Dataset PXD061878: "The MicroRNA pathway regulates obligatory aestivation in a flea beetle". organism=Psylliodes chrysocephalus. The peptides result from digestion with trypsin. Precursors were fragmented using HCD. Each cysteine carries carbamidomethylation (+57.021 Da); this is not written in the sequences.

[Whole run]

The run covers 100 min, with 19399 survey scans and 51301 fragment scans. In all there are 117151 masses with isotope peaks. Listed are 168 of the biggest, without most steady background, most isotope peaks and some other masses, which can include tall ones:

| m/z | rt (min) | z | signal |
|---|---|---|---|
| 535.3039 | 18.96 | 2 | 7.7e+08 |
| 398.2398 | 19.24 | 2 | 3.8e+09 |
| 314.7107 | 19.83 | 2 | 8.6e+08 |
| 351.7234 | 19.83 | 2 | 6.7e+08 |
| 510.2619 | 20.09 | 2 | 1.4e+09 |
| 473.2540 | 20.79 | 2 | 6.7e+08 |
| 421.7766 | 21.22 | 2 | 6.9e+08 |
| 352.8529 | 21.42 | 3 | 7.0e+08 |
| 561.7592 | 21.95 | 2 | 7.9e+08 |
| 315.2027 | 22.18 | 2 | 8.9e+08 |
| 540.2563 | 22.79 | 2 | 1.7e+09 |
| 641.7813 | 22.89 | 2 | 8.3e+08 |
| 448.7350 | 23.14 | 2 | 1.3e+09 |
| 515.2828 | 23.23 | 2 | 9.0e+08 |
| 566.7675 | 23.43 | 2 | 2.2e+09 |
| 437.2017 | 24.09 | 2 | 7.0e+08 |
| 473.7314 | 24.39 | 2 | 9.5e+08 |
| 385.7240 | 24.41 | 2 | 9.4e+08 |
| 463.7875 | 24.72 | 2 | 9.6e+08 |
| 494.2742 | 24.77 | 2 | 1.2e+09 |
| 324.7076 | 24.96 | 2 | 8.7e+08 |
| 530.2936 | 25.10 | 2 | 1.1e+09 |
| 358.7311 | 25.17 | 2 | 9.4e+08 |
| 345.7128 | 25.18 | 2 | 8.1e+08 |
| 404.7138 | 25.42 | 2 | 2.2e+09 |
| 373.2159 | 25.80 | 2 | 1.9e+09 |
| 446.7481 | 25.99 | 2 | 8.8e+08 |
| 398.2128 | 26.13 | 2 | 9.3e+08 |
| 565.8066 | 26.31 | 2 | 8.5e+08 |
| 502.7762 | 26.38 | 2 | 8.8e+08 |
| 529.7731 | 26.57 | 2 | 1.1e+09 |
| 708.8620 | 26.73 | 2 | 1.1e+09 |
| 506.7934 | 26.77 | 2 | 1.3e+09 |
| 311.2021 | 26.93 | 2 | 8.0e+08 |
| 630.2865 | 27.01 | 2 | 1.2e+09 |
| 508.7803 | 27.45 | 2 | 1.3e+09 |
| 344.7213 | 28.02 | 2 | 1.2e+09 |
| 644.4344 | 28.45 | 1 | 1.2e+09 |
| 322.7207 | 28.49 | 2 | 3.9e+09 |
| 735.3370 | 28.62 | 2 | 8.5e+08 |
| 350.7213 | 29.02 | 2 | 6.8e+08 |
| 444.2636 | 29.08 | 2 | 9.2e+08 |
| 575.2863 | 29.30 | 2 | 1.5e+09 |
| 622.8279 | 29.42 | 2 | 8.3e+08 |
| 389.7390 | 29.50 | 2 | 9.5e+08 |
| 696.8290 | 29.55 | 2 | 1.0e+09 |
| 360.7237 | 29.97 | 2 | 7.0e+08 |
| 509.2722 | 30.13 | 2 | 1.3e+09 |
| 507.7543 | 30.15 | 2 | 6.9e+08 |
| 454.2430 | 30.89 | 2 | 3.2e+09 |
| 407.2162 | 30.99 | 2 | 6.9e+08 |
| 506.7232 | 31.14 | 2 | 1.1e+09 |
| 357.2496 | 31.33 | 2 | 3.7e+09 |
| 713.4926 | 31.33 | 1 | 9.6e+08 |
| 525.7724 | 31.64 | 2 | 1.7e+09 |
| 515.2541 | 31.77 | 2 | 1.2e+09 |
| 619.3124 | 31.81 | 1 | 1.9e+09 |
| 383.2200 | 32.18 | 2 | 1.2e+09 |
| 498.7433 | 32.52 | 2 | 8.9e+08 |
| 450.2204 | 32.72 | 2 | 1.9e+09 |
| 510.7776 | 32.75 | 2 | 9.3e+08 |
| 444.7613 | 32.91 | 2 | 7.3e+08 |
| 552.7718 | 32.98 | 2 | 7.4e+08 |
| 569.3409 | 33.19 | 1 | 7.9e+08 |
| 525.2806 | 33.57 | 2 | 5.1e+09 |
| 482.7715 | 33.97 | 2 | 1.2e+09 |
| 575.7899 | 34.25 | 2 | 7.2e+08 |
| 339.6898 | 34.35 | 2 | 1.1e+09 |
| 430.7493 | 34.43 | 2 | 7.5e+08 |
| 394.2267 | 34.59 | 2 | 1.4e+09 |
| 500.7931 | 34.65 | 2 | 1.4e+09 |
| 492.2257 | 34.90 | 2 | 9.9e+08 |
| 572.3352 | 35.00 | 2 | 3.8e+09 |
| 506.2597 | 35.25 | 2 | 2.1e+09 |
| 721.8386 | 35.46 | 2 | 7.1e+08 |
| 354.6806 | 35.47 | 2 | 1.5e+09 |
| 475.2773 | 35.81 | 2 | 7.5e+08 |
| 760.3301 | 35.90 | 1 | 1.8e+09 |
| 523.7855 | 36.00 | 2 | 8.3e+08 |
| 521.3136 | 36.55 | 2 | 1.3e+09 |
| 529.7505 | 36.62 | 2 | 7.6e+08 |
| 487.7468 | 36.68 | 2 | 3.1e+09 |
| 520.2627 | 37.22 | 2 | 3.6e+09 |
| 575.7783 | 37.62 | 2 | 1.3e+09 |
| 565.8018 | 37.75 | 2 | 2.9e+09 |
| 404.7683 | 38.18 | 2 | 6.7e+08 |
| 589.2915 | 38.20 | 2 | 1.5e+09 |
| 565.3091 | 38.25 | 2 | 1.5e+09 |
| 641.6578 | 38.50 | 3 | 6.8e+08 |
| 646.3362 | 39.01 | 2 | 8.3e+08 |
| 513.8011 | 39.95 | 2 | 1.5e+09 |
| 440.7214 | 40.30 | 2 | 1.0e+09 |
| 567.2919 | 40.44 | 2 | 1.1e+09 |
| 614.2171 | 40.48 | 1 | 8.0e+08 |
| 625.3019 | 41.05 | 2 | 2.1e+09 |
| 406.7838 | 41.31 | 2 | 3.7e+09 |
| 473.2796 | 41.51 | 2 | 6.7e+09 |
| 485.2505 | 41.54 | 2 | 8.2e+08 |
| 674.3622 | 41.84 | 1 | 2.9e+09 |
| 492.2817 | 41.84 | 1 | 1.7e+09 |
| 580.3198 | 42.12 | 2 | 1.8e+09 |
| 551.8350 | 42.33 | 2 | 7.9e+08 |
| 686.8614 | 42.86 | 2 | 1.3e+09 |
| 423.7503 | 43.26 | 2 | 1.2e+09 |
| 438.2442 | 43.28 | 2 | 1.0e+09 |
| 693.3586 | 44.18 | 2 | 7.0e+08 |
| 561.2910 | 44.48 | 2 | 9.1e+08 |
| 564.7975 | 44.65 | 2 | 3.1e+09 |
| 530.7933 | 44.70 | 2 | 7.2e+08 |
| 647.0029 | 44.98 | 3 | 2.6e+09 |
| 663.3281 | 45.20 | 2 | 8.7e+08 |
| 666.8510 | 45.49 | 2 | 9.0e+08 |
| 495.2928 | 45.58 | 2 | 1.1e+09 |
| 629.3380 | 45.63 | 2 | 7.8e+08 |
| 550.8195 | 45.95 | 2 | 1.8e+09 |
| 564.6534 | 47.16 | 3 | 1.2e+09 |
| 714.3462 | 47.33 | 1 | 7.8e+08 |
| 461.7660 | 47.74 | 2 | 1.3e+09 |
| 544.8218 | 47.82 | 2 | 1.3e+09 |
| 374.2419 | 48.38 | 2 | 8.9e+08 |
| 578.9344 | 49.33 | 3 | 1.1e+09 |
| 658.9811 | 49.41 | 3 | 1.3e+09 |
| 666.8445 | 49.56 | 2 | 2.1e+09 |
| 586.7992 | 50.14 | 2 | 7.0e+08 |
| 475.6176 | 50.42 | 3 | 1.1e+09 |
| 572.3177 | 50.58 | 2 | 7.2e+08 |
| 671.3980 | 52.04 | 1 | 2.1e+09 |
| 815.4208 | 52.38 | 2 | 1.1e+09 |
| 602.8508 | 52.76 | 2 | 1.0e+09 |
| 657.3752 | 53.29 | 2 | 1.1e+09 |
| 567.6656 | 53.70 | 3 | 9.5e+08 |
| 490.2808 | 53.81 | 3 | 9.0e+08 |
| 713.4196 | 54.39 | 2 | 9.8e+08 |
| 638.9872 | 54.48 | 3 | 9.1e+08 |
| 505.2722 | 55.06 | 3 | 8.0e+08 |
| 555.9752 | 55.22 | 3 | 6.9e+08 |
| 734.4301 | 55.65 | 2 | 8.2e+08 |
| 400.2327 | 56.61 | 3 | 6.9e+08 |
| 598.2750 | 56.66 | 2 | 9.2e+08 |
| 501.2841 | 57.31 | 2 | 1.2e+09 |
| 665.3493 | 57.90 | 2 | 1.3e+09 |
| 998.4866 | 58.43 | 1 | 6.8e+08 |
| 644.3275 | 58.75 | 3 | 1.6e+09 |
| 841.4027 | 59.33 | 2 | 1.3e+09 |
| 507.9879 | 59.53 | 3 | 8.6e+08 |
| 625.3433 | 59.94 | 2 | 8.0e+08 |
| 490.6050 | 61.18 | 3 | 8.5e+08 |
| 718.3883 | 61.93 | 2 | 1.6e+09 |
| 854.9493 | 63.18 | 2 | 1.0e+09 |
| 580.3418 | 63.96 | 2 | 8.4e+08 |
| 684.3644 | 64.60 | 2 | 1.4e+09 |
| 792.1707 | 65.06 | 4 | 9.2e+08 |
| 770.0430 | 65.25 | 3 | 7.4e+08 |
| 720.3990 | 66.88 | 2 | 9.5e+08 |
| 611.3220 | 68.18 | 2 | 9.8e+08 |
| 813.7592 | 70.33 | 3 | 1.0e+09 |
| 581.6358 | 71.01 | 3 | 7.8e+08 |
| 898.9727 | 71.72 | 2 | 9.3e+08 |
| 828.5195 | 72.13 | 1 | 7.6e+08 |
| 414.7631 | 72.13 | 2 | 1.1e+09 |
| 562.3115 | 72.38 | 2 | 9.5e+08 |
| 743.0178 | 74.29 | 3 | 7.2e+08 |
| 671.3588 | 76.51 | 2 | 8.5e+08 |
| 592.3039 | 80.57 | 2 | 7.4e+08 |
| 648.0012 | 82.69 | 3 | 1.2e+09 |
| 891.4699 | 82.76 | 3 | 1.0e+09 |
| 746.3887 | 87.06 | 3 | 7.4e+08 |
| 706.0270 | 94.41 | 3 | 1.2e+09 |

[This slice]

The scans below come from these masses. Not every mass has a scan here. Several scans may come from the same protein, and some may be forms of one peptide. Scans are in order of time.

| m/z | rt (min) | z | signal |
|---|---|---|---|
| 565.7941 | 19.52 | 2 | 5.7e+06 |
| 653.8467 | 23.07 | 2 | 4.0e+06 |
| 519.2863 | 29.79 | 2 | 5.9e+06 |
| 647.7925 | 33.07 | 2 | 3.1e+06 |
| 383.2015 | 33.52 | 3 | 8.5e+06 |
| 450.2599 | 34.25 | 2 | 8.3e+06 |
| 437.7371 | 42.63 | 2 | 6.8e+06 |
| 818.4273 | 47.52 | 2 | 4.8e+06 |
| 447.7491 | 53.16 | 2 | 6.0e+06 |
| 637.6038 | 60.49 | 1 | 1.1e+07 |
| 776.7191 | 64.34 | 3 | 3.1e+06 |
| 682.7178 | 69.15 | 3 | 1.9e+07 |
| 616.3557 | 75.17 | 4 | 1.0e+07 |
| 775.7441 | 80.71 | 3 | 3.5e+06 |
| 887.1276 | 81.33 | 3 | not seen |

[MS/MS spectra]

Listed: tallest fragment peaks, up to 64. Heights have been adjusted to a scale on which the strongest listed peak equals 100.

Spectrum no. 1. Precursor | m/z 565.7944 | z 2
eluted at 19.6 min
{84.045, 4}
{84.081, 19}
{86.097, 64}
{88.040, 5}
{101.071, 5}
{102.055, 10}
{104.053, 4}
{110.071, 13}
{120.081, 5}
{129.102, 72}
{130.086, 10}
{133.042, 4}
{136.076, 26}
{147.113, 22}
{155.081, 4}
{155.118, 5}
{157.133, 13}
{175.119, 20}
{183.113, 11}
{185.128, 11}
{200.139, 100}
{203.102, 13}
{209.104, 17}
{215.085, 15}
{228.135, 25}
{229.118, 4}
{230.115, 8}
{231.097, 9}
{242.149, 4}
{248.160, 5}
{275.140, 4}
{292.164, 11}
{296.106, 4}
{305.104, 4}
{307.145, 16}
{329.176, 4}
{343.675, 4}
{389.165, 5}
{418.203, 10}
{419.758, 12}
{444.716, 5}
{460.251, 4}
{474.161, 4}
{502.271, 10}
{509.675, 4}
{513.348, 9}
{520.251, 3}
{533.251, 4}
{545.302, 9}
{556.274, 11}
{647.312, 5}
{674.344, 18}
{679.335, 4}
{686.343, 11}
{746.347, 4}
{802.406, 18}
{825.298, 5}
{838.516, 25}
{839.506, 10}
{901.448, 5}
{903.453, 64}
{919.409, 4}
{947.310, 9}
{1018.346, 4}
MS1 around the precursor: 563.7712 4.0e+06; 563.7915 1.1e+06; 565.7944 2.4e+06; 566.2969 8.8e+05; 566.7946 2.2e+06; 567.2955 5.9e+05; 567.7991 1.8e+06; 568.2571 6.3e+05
Top candidate: NITQEELQR [99%]
From: Eukaryotic translation initiation factor 3 subunit A (PSYICH_LOCUS3804, A0A9P0CN51)
Fragment ions: 200.139 a2, 903.453 y7, 86.097 L/I immonium, 228.135 b2, 175.119 y1, 802.406 y6, 674.344 y5, 102.055 E immonium, 545.302 y4, 101.071 Q immonium, 329.176 b3, 84.045 E-H2O immonium

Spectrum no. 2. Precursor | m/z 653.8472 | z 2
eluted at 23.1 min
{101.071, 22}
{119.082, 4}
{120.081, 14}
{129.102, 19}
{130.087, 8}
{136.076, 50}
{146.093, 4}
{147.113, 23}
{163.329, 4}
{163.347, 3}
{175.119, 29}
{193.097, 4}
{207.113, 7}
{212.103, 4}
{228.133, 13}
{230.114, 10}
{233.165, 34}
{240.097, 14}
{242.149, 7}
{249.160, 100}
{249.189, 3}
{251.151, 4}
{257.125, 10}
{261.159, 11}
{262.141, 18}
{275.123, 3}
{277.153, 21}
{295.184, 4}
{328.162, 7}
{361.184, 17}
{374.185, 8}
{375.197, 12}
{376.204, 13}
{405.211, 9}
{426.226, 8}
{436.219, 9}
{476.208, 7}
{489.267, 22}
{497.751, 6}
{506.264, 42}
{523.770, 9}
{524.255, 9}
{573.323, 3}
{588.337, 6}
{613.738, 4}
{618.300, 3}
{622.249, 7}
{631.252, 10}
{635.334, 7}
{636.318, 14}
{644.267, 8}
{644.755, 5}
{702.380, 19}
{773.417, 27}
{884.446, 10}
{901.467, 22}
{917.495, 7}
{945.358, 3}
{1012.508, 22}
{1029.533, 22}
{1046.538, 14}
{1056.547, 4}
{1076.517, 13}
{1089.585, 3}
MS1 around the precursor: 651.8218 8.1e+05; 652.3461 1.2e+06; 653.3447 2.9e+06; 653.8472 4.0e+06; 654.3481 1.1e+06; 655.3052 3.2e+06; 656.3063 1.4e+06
Top candidate: YIQQANVNIDK isolated at M+1 [90%]
Fragment ions: 249.160 a2, 136.076 Y immonium, 506.264 y9-H2O^2, 773.417 y7, 147.113 y1, 489.267 y4, 1029.533 y9, 101.071 Q immonium, 1012.508 y9-NH3, 901.467 y8, 277.153 b2, 702.380 y6, 129.102 y1-H2O, 262.141 y2, 228.133 internal NI, 884.446 y8-NH3, 257.125 internal QQ, 405.211 b3, 130.087 y1-NH3, 242.149 internal IQ, 328.162 internal QQA, 588.337 y5

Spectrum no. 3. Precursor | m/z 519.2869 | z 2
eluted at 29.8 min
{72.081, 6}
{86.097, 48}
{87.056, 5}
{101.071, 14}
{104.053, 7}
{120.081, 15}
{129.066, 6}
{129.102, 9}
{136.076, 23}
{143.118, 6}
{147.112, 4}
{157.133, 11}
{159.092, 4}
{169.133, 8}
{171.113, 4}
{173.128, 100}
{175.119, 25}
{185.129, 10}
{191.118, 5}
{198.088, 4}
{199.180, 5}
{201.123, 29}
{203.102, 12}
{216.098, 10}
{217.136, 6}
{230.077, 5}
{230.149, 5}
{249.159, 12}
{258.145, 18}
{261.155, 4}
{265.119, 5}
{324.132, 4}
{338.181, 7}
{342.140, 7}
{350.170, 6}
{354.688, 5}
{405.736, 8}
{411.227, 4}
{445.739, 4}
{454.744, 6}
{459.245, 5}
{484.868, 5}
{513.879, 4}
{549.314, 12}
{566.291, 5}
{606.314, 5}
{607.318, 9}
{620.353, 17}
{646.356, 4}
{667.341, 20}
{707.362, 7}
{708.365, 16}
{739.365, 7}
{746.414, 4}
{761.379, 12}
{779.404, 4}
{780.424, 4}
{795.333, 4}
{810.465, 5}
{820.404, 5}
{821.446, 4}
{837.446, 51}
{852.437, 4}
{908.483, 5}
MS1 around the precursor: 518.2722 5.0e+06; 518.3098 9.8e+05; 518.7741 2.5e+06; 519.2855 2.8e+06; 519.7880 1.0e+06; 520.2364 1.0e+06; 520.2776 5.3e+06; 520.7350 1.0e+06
Top candidate: TVGITVEYR [99%]
From: 28S ribosomal protein S30, mitochondrial (PSYICH_LOCUS7034, A0A9P0GEA2)
Fragment ions: 173.128 a2, 837.446 y7, 86.097 L/I immonium, 201.123 b2, 175.119 y1, 136.076 Y immonium, 667.341 y5, 258.145 b3, 338.181 y2, 143.118 internal GI-CO, 72.081 V immonium, 230.149 a3, 566.291 y4, 780.424 y6, 171.113 internal GI

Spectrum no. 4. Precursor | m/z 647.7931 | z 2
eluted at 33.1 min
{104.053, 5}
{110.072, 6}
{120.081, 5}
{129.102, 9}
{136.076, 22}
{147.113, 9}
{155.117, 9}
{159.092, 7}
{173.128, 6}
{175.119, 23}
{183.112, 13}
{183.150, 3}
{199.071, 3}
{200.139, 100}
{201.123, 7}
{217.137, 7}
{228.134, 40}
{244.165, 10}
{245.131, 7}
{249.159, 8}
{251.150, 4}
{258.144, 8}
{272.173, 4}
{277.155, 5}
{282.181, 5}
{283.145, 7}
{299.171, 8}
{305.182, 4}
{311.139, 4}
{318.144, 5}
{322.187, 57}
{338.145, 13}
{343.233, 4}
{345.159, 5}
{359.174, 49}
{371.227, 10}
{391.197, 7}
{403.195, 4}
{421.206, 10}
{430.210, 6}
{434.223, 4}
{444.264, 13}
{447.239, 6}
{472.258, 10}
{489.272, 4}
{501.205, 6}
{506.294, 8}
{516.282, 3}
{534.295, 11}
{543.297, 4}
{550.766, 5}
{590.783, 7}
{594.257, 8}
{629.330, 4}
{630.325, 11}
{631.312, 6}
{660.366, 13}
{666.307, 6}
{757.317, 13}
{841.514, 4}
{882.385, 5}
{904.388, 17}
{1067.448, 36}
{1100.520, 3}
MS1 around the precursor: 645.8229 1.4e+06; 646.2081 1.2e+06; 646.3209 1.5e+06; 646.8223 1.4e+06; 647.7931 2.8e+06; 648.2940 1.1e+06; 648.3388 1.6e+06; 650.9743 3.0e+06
Top candidate: NIYFYCESAK [99%]
From: Winged helix-turn-helix domain-containing protein (PSYICH_LOCUS12359, A0A9P0GDE2)
Fragment ions: 200.139 a2, 228.134 b2, 1067.448 y8, 136.076 Y immonium, 904.388 y7, 757.317 y6, 129.102 y1-H2O, 147.113 y1, 594.257 y5, 201.123 y2-NH3, 391.197 b3, 120.081 F immonium, 305.182 y3, 434.223 y4

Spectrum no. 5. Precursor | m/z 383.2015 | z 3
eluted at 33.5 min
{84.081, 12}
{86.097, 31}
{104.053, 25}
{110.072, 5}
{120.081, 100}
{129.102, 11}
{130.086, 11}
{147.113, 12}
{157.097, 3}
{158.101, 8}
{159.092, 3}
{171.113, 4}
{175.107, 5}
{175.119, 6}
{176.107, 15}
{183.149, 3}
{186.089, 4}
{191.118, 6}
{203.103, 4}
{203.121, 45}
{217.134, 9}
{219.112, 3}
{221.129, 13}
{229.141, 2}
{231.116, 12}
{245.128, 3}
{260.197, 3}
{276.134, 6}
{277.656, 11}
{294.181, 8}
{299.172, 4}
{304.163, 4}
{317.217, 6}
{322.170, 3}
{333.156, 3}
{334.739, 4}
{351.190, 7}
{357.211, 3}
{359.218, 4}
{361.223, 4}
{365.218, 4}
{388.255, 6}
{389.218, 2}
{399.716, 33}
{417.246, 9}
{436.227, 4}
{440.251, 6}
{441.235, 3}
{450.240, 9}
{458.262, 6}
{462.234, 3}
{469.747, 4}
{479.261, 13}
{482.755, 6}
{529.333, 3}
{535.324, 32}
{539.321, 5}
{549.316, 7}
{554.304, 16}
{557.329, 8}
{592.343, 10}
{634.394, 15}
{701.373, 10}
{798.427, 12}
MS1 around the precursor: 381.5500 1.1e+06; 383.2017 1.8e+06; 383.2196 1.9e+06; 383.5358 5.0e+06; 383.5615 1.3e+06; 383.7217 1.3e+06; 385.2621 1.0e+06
Top candidate: FTTPFHLER [99%]
From: Eukaryotic translation initiation factor 3 subunit A (PSYICH_LOCUS3804, A0A9P0CN51)
Fragment ions: 120.081 F immonium, 399.716 y6^2, 86.097 L/I immonium, 554.304 y4, 221.129 a2, 798.427 y6, 231.116 b2-H2O, 277.656 y4^2, 701.373 y5, 417.246 y3, 217.134 internal PF-CO, 450.240 y7^2, 351.190 y5^2, 175.119 y1, 175.107 internal TT-CO, 110.072 H immonium, 304.163 y2, 203.103 internal TT, 441.235 y7-H2O^2, 245.128 internal PF
Likely also present: KLDTVINAFK, 3+, precursor 383.56. Ions: 147.113 y1, 294.181 y2, 357.211 b3, 365.218 y3, 458.262 b4, 479.261 y4, 557.329 b5, 592.343 y5

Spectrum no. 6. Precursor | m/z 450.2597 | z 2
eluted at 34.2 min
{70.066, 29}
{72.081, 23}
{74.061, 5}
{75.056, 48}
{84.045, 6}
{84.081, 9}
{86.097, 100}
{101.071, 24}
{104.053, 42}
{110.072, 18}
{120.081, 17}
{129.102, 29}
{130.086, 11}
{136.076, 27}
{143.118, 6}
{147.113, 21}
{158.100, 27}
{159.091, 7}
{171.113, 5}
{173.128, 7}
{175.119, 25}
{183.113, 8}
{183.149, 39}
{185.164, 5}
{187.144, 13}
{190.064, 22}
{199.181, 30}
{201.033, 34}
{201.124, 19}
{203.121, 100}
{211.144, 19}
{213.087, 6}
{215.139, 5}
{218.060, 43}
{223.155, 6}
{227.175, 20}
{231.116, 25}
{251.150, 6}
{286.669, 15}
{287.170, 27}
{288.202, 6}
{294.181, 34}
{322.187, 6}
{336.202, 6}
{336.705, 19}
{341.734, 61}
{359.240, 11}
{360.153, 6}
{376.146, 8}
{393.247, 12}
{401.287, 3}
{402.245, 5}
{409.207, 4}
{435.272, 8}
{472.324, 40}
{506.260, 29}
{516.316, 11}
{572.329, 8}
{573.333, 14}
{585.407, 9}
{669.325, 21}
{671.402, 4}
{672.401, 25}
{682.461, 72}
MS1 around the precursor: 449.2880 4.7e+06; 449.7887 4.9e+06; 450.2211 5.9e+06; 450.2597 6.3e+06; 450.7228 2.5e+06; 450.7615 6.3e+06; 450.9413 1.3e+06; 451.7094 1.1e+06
Top candidate: GCPILALR [99%]
From: 28S ribosomal protein S30, mitochondrial (PSYICH_LOCUS7034, A0A9P0GEA2)
Fragment ions: 86.097 L/I immonium, 682.461 y6, 341.734 y6^2, 218.060 b2, 472.324 y4, 70.066 P immonium, 175.119 y1, 190.064 a2, 359.240 y3, 585.407 y5, 288.202 y2

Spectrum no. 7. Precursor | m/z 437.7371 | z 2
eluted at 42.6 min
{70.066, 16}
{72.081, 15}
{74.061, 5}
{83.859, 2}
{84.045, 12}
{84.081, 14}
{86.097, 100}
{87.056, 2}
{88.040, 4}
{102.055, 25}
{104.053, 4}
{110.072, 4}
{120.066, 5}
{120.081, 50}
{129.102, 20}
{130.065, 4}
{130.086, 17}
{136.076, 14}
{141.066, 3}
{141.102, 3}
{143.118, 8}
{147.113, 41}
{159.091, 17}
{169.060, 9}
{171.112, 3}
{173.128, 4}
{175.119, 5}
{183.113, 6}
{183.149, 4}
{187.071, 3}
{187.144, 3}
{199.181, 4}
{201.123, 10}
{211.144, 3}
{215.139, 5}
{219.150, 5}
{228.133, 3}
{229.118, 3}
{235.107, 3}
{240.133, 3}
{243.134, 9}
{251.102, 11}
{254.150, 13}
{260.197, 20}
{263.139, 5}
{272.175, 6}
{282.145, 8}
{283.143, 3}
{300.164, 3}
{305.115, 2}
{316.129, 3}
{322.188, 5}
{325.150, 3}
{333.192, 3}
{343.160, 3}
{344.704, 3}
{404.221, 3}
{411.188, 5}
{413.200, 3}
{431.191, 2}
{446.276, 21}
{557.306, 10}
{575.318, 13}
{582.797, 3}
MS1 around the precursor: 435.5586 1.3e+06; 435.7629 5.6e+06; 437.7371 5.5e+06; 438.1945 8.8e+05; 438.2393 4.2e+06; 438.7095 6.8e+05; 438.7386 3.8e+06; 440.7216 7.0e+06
Top candidate: EGLEWLK [99%]
From: 28S ribosomal protein S30, mitochondrial (PSYICH_LOCUS7034, A0A9P0GEA2)
Fragment ions: 86.097 L/I immonium, 147.113 y1, 102.055 a1, 446.276 y3, 260.197 y2, 129.102 y1-H2O, 130.086 y1-NH3, 159.091 W immonium, 84.081 K-NH3 immonium, 575.318 y4, 84.045 E-H2O immonium, 557.306 y4-H2O, 169.060 b2-H2O, 243.134 internal LE, 143.118 internal GL-CO, 282.145 b3-H2O, 411.188 b4-H2O, 215.139 internal LE-CO, 344.704 y5^2, 171.112 internal GL, 316.129 internal EW, 187.071 b2

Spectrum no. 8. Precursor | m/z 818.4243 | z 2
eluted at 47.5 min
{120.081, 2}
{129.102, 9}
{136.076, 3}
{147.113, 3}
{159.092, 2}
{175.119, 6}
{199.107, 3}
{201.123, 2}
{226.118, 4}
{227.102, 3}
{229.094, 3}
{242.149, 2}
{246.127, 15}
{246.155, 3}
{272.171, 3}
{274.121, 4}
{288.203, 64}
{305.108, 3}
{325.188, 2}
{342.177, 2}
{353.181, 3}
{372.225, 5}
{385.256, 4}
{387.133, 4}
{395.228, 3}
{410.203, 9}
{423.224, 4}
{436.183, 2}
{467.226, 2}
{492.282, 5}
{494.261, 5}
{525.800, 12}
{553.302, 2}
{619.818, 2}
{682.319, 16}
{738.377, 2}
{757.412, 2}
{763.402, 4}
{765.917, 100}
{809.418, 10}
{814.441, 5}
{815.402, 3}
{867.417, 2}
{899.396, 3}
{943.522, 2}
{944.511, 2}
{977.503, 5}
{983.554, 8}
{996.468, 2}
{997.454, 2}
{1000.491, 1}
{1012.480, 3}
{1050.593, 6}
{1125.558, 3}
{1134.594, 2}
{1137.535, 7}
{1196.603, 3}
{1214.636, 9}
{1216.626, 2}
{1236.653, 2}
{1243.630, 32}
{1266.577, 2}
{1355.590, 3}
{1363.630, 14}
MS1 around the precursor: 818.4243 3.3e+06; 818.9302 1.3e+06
Top candidate: QPTIAIITAQYCEK [90%]
From: Winged helix-turn-helix domain-containing protein (PSYICH_LOCUS12359, A0A9P0GDE2)
Fragment ions: 809.418 parent-H2O^2, 129.102 y1-H2O, 494.261 b5-NH3, 226.118 b2, 423.224 b4-NH3, 136.076 Y immonium, 1125.558 y9, 1196.603 y10, 1012.480 y8, 899.396 y7, 147.113 y1, 436.183 y3

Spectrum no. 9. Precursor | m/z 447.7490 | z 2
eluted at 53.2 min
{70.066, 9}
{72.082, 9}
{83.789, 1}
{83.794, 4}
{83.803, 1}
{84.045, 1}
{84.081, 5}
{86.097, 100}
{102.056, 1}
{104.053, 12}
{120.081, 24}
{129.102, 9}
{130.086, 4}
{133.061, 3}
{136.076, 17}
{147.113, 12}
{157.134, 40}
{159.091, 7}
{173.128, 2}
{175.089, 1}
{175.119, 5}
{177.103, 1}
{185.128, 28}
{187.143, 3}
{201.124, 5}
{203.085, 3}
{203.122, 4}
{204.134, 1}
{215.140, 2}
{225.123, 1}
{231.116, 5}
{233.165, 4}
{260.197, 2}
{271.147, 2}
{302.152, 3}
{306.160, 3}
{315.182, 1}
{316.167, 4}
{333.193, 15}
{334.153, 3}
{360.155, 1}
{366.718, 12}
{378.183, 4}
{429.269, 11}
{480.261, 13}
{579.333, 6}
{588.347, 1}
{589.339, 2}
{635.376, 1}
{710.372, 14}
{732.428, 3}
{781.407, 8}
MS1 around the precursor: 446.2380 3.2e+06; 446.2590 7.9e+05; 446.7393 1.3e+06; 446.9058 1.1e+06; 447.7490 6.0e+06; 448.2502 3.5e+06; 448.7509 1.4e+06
Top candidate: LAMVFWK [99%]
From: Eukaryotic translation initiation factor 3 subunit A (PSYICH_LOCUS3804, A0A9P0CN51)
Fragment ions: 86.097 L/I immonium, 157.134 a2, 185.128 b2, 120.081 F immonium, 333.193 y2, 710.372 y5, 480.261 y3, 147.113 y1, 104.053 M immonium, 72.082 V immonium, 129.102 y1-H2O, 781.407 y6, 159.091 W immonium, 579.333 y4, 231.116 internal MV, 84.081 K-NH3 immonium, 203.122 internal MV-CO, 378.183 internal MVF, 130.086 y1-NH3, 316.167 b3, 302.152 internal AMV, 334.153 internal FW, 306.160 internal FW-CO, 203.085 internal AM, 175.089 internal AM-CO, 315.182 y2-H2O

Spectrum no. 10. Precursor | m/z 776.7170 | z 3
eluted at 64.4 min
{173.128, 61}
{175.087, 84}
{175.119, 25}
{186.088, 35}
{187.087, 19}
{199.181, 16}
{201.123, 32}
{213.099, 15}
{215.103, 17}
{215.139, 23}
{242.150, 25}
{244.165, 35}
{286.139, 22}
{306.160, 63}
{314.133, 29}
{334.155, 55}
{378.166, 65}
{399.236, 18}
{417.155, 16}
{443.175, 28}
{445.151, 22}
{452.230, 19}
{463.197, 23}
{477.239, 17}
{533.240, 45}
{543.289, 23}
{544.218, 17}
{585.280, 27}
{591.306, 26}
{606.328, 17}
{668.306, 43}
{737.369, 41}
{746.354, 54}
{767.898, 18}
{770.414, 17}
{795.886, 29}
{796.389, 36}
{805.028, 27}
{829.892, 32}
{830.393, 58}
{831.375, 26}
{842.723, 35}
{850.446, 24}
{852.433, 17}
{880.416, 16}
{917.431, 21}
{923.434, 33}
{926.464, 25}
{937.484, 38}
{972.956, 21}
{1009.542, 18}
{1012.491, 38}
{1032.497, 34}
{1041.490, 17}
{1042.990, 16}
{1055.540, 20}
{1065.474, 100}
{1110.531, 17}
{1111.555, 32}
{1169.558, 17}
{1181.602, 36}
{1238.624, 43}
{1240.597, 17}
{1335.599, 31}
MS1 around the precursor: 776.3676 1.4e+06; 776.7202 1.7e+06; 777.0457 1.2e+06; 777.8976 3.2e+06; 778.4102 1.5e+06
Top candidate: VDYVFLVGVGGGVPHYTDYNR isolated at M+1 [99%]
From: Winged helix-turn-helix domain-containing protein (PSYICH_LOCUS12359, A0A9P0GDE2)
Fragment ions: 1065.474 y8, 378.166 b3, 746.354 y14^2, 533.240 y8^2, 668.306 y5, 796.389 y15^2+i, 1335.599 y12, 795.886 y15^2, 831.375 y6, 175.119 y1, 917.431 y17-NH3^2, 452.230 y3, 477.239 b4, 852.433 y16^2, 215.103 b2

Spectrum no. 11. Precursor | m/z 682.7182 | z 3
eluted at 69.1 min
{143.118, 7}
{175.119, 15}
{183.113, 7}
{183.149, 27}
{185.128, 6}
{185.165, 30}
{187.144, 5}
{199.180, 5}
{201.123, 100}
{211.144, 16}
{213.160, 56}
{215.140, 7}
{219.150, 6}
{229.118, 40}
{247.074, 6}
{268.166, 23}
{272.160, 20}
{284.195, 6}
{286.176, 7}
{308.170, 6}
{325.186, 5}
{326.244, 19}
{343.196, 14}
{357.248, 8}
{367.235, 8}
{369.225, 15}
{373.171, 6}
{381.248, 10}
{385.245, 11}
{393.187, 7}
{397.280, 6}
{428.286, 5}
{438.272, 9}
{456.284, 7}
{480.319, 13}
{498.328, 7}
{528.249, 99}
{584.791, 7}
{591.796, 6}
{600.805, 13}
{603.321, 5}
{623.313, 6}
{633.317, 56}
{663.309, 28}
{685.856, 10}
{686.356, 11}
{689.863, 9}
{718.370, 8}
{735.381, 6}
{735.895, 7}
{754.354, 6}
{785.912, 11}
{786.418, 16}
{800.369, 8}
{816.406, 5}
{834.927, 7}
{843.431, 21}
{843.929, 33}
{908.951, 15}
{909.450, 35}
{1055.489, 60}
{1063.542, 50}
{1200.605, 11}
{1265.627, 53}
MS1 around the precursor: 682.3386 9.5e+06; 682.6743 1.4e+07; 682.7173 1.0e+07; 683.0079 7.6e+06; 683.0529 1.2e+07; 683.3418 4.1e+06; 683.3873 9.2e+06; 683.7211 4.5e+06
Top candidate: VLIATLGIPLPSAHPEFDR [99%]
From: Eukaryotic translation initiation factor 3 subunit A (PSYICH_LOCUS3804, A0A9P0CN51)
Fragment ions: 528.249 y9^2, 1055.489 y9, 213.160 b2, 633.317 y11^2, 1265.627 y11, 185.165 a2, 663.309 y5, 183.149 internal IP-CO, 268.166 internal GIP, 272.160 internal TLG, 326.244 b3, 211.144 internal IP, 175.119 y1, 343.196 internal ATLG, 480.319 b5-H2O, 385.245 internal TLGI, 381.248 internal LGIP, 689.863 y12^2, 800.369 y6, 718.370 y13^2, 393.187 internal PSAH, 286.176 internal IAT, 584.791 y10^2, 498.328 b5, 215.140 internal TL, 185.128 internal IA, 284.195 internal LGI, 397.280 b4, 187.144 internal TL-CO, 603.321 internal PLPSAH

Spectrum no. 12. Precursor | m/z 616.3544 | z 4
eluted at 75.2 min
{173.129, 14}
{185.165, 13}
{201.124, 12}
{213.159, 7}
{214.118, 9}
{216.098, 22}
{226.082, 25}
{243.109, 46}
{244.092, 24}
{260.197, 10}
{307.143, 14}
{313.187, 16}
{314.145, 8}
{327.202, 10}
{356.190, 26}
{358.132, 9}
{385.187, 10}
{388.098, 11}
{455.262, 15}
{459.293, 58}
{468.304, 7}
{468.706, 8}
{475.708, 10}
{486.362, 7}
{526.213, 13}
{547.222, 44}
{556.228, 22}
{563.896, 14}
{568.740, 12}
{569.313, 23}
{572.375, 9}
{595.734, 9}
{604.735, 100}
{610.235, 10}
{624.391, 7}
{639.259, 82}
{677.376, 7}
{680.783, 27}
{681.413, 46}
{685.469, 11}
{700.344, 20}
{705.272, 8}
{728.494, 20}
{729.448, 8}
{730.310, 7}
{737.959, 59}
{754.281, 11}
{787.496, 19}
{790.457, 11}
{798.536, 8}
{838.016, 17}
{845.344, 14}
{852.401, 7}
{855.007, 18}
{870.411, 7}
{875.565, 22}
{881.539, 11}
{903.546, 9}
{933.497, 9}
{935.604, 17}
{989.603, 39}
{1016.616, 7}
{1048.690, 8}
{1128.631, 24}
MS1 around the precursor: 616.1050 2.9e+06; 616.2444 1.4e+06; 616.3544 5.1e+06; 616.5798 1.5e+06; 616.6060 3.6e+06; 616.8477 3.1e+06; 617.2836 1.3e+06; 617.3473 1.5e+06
Top candidate: NQLVNMSTVLNQAIHIIIPSKK isolated at M+1 [99%]
From: Eukaryotic translation initiation factor 3 subunit A (PSYICH_LOCUS3804, A0A9P0CN51)
Fragment ions: 737.959 y13^2, 459.293 y4, 243.109 b2, 681.413 y12^2, 356.190 b3, 226.082 b2-NH3, 569.313 b5, 700.344 b6, 787.496 y14^2, 838.016 y15^2, 935.604 y8, 313.187 internal QAI, 455.262 b4, 685.469 y6, 881.539 y16^2, 327.202 internal LVN, 572.375 y5, 1048.690 y9, 729.448 y13-NH3^2, 314.145 internal NQA, 798.536 y7, 624.391 y11^2, 870.411 b8-H2O, 468.304 y8^2

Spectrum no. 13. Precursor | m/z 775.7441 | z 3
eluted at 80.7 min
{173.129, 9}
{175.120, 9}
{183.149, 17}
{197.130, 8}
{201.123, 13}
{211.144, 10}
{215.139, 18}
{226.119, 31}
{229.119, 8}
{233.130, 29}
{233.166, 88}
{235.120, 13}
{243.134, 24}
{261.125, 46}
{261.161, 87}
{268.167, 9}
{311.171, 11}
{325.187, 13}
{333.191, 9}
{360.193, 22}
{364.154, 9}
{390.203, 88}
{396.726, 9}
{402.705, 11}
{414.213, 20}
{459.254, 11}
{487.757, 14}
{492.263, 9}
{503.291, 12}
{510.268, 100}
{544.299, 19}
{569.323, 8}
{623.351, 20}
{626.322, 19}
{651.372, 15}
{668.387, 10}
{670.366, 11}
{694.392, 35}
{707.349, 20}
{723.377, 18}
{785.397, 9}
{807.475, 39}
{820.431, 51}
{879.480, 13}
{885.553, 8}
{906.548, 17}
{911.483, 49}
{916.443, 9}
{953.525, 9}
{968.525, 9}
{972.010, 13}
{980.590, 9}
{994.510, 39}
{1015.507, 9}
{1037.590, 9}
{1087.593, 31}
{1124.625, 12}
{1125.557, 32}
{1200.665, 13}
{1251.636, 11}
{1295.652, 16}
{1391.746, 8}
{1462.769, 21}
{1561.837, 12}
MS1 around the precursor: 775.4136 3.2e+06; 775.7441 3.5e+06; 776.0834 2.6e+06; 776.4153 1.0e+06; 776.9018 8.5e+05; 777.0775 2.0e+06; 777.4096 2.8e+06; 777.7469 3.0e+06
Top candidate: IGGVHQDLPLGLMDDIYEIVK [90%]
From: Complex I-49kD (PSYICH_LOCUS13401, A0A9P0D245)
Fragment ions: 820.431 b8, 994.510 y8, 1125.557 y9, 1087.593 b11, 707.349 b7, 544.299 b11^2, 1295.652 y11, 651.372 y5, 879.480 y7, 1200.665 b12, 459.254 b9^2

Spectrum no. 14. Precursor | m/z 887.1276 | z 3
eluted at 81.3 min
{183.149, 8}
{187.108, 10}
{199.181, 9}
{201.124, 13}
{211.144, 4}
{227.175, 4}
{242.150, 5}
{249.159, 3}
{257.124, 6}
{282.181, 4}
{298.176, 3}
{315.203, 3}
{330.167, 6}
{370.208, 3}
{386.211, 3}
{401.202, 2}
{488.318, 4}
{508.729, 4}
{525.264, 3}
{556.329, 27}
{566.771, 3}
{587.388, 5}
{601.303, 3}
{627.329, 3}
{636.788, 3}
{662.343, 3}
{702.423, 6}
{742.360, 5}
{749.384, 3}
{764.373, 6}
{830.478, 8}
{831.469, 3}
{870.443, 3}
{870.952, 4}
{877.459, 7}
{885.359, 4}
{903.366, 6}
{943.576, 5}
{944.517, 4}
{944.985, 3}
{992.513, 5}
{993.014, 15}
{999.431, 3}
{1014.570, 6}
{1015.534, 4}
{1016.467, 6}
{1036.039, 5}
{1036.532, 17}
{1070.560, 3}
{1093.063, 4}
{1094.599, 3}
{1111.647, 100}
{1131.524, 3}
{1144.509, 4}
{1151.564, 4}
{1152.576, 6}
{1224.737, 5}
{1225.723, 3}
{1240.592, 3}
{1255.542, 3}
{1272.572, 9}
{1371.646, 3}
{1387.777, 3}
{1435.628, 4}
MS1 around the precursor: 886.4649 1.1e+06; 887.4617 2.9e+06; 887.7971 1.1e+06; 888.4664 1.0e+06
Top candidate: SLEADDNSALQQYIPALQDVTLVR [99%]
From: Eukaryotic translation initiation factor 3 subunit A (PSYICH_LOCUS3804, A0A9P0CN51)
Fragment ions: 1111.647 y10, 556.329 y10^2, 201.124 b2, 1272.572 b12, 830.478 y7, 183.149 internal IP-CO, 903.366 b9, 702.423 y6, 1016.467 b10, 330.167 b3, 257.124 internal QQ, 242.150 internal LQ, 1224.737 y11, 587.388 y5, 1144.509 b11, 211.144 internal IP, 488.318 y4, 1435.628 b13, 282.181 internal IPA, 885.359 b9-H2O, 1387.777 y12, 525.264 internal PALQD, 1255.542 b12-NH3, 370.208 internal LQQ, 1094.599 y10-NH3, 999.431 b10-NH3, 401.202 b4

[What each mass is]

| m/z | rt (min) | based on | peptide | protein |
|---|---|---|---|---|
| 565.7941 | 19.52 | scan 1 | NITQEELQR | Eukaryotic translation initiation factor 3 subunit A (A0A9P0CN51) |
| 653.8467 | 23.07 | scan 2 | YIQQANVNIDK isolated at M+1 | - |
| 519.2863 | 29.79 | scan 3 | TVGITVEYR | 28S ribosomal protein S30, mitochondrial (A0A9P0GEA2) |
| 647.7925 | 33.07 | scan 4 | NIYFYCESAK | Winged helix-turn-helix domain-containing protein (A0A9P0GDE2) |
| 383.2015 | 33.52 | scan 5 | FTTPFHLER | Eukaryotic translation initiation factor 3 subunit A (A0A9P0CN51) |
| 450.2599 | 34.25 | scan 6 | GCPILALR | 28S ribosomal protein S30, mitochondrial (A0A9P0GEA2) |
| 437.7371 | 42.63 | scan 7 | EGLEWLK | 28S ribosomal protein S30, mitochondrial (A0A9P0GEA2) |
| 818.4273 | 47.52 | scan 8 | QPTIAIITAQYCEK | Winged helix-turn-helix domain-containing protein (A0A9P0GDE2) |
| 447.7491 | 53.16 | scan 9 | LAMVFWK | Eukaryotic translation initiation factor 3 subunit A (A0A9P0CN51) |
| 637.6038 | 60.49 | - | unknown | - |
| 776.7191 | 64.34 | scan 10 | VDYVFLVGVGGGVPHYTDYNR isolated at M+1 | Winged helix-turn-helix domain-containing protein (A0A9P0GDE2) |
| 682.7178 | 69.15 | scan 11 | VLIATLGIPLPSAHPEFDR | Eukaryotic translation initiation factor 3 subunit A (A0A9P0CN51) |
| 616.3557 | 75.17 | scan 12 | NQLVNMSTVLNQAIHIIIPSKK isolated at M+1 | Eukaryotic translation initiation factor 3 subunit A (A0A9P0CN51) |
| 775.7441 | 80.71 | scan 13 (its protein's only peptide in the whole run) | IGGVHQDLPLGLMDDIYEIVK | Complex I-49kD (A0A9P0D245) (rests on one peptide) |
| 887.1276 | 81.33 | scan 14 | SLEADDNSALQQYIPALQDVTLVR | Eukaryotic translation initiation factor 3 subunit A (A0A9P0CN51) |

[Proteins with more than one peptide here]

- Scans 1, 5, 9, 11, 12 and 14: 6 peptides of Eukaryotic translation initiation factor 3 subunit A (PSYICH_LOCUS3804, A0A9P0CN51). These scans cover residues 282-288, 312-320, 325-343, 416-439, 462-470 and 522-543 of its 1152 residues.
- Scans 3, 6 and 7: 3 peptides of 28S ribosomal protein S30, mitochondrial (PSYICH_LOCUS7034, A0A9P0GEA2). These scans cover residues 277-283, 298-305 and 335-343 of its 608 residues.
- Scans 4, 8 and 10: 3 peptides of Winged helix-turn-helix domain-containing protein (PSYICH_LOCUS12359, A0A9P0GDE2). These scans cover residues 259-272, 339-359 and 376-385 of its 575 residues.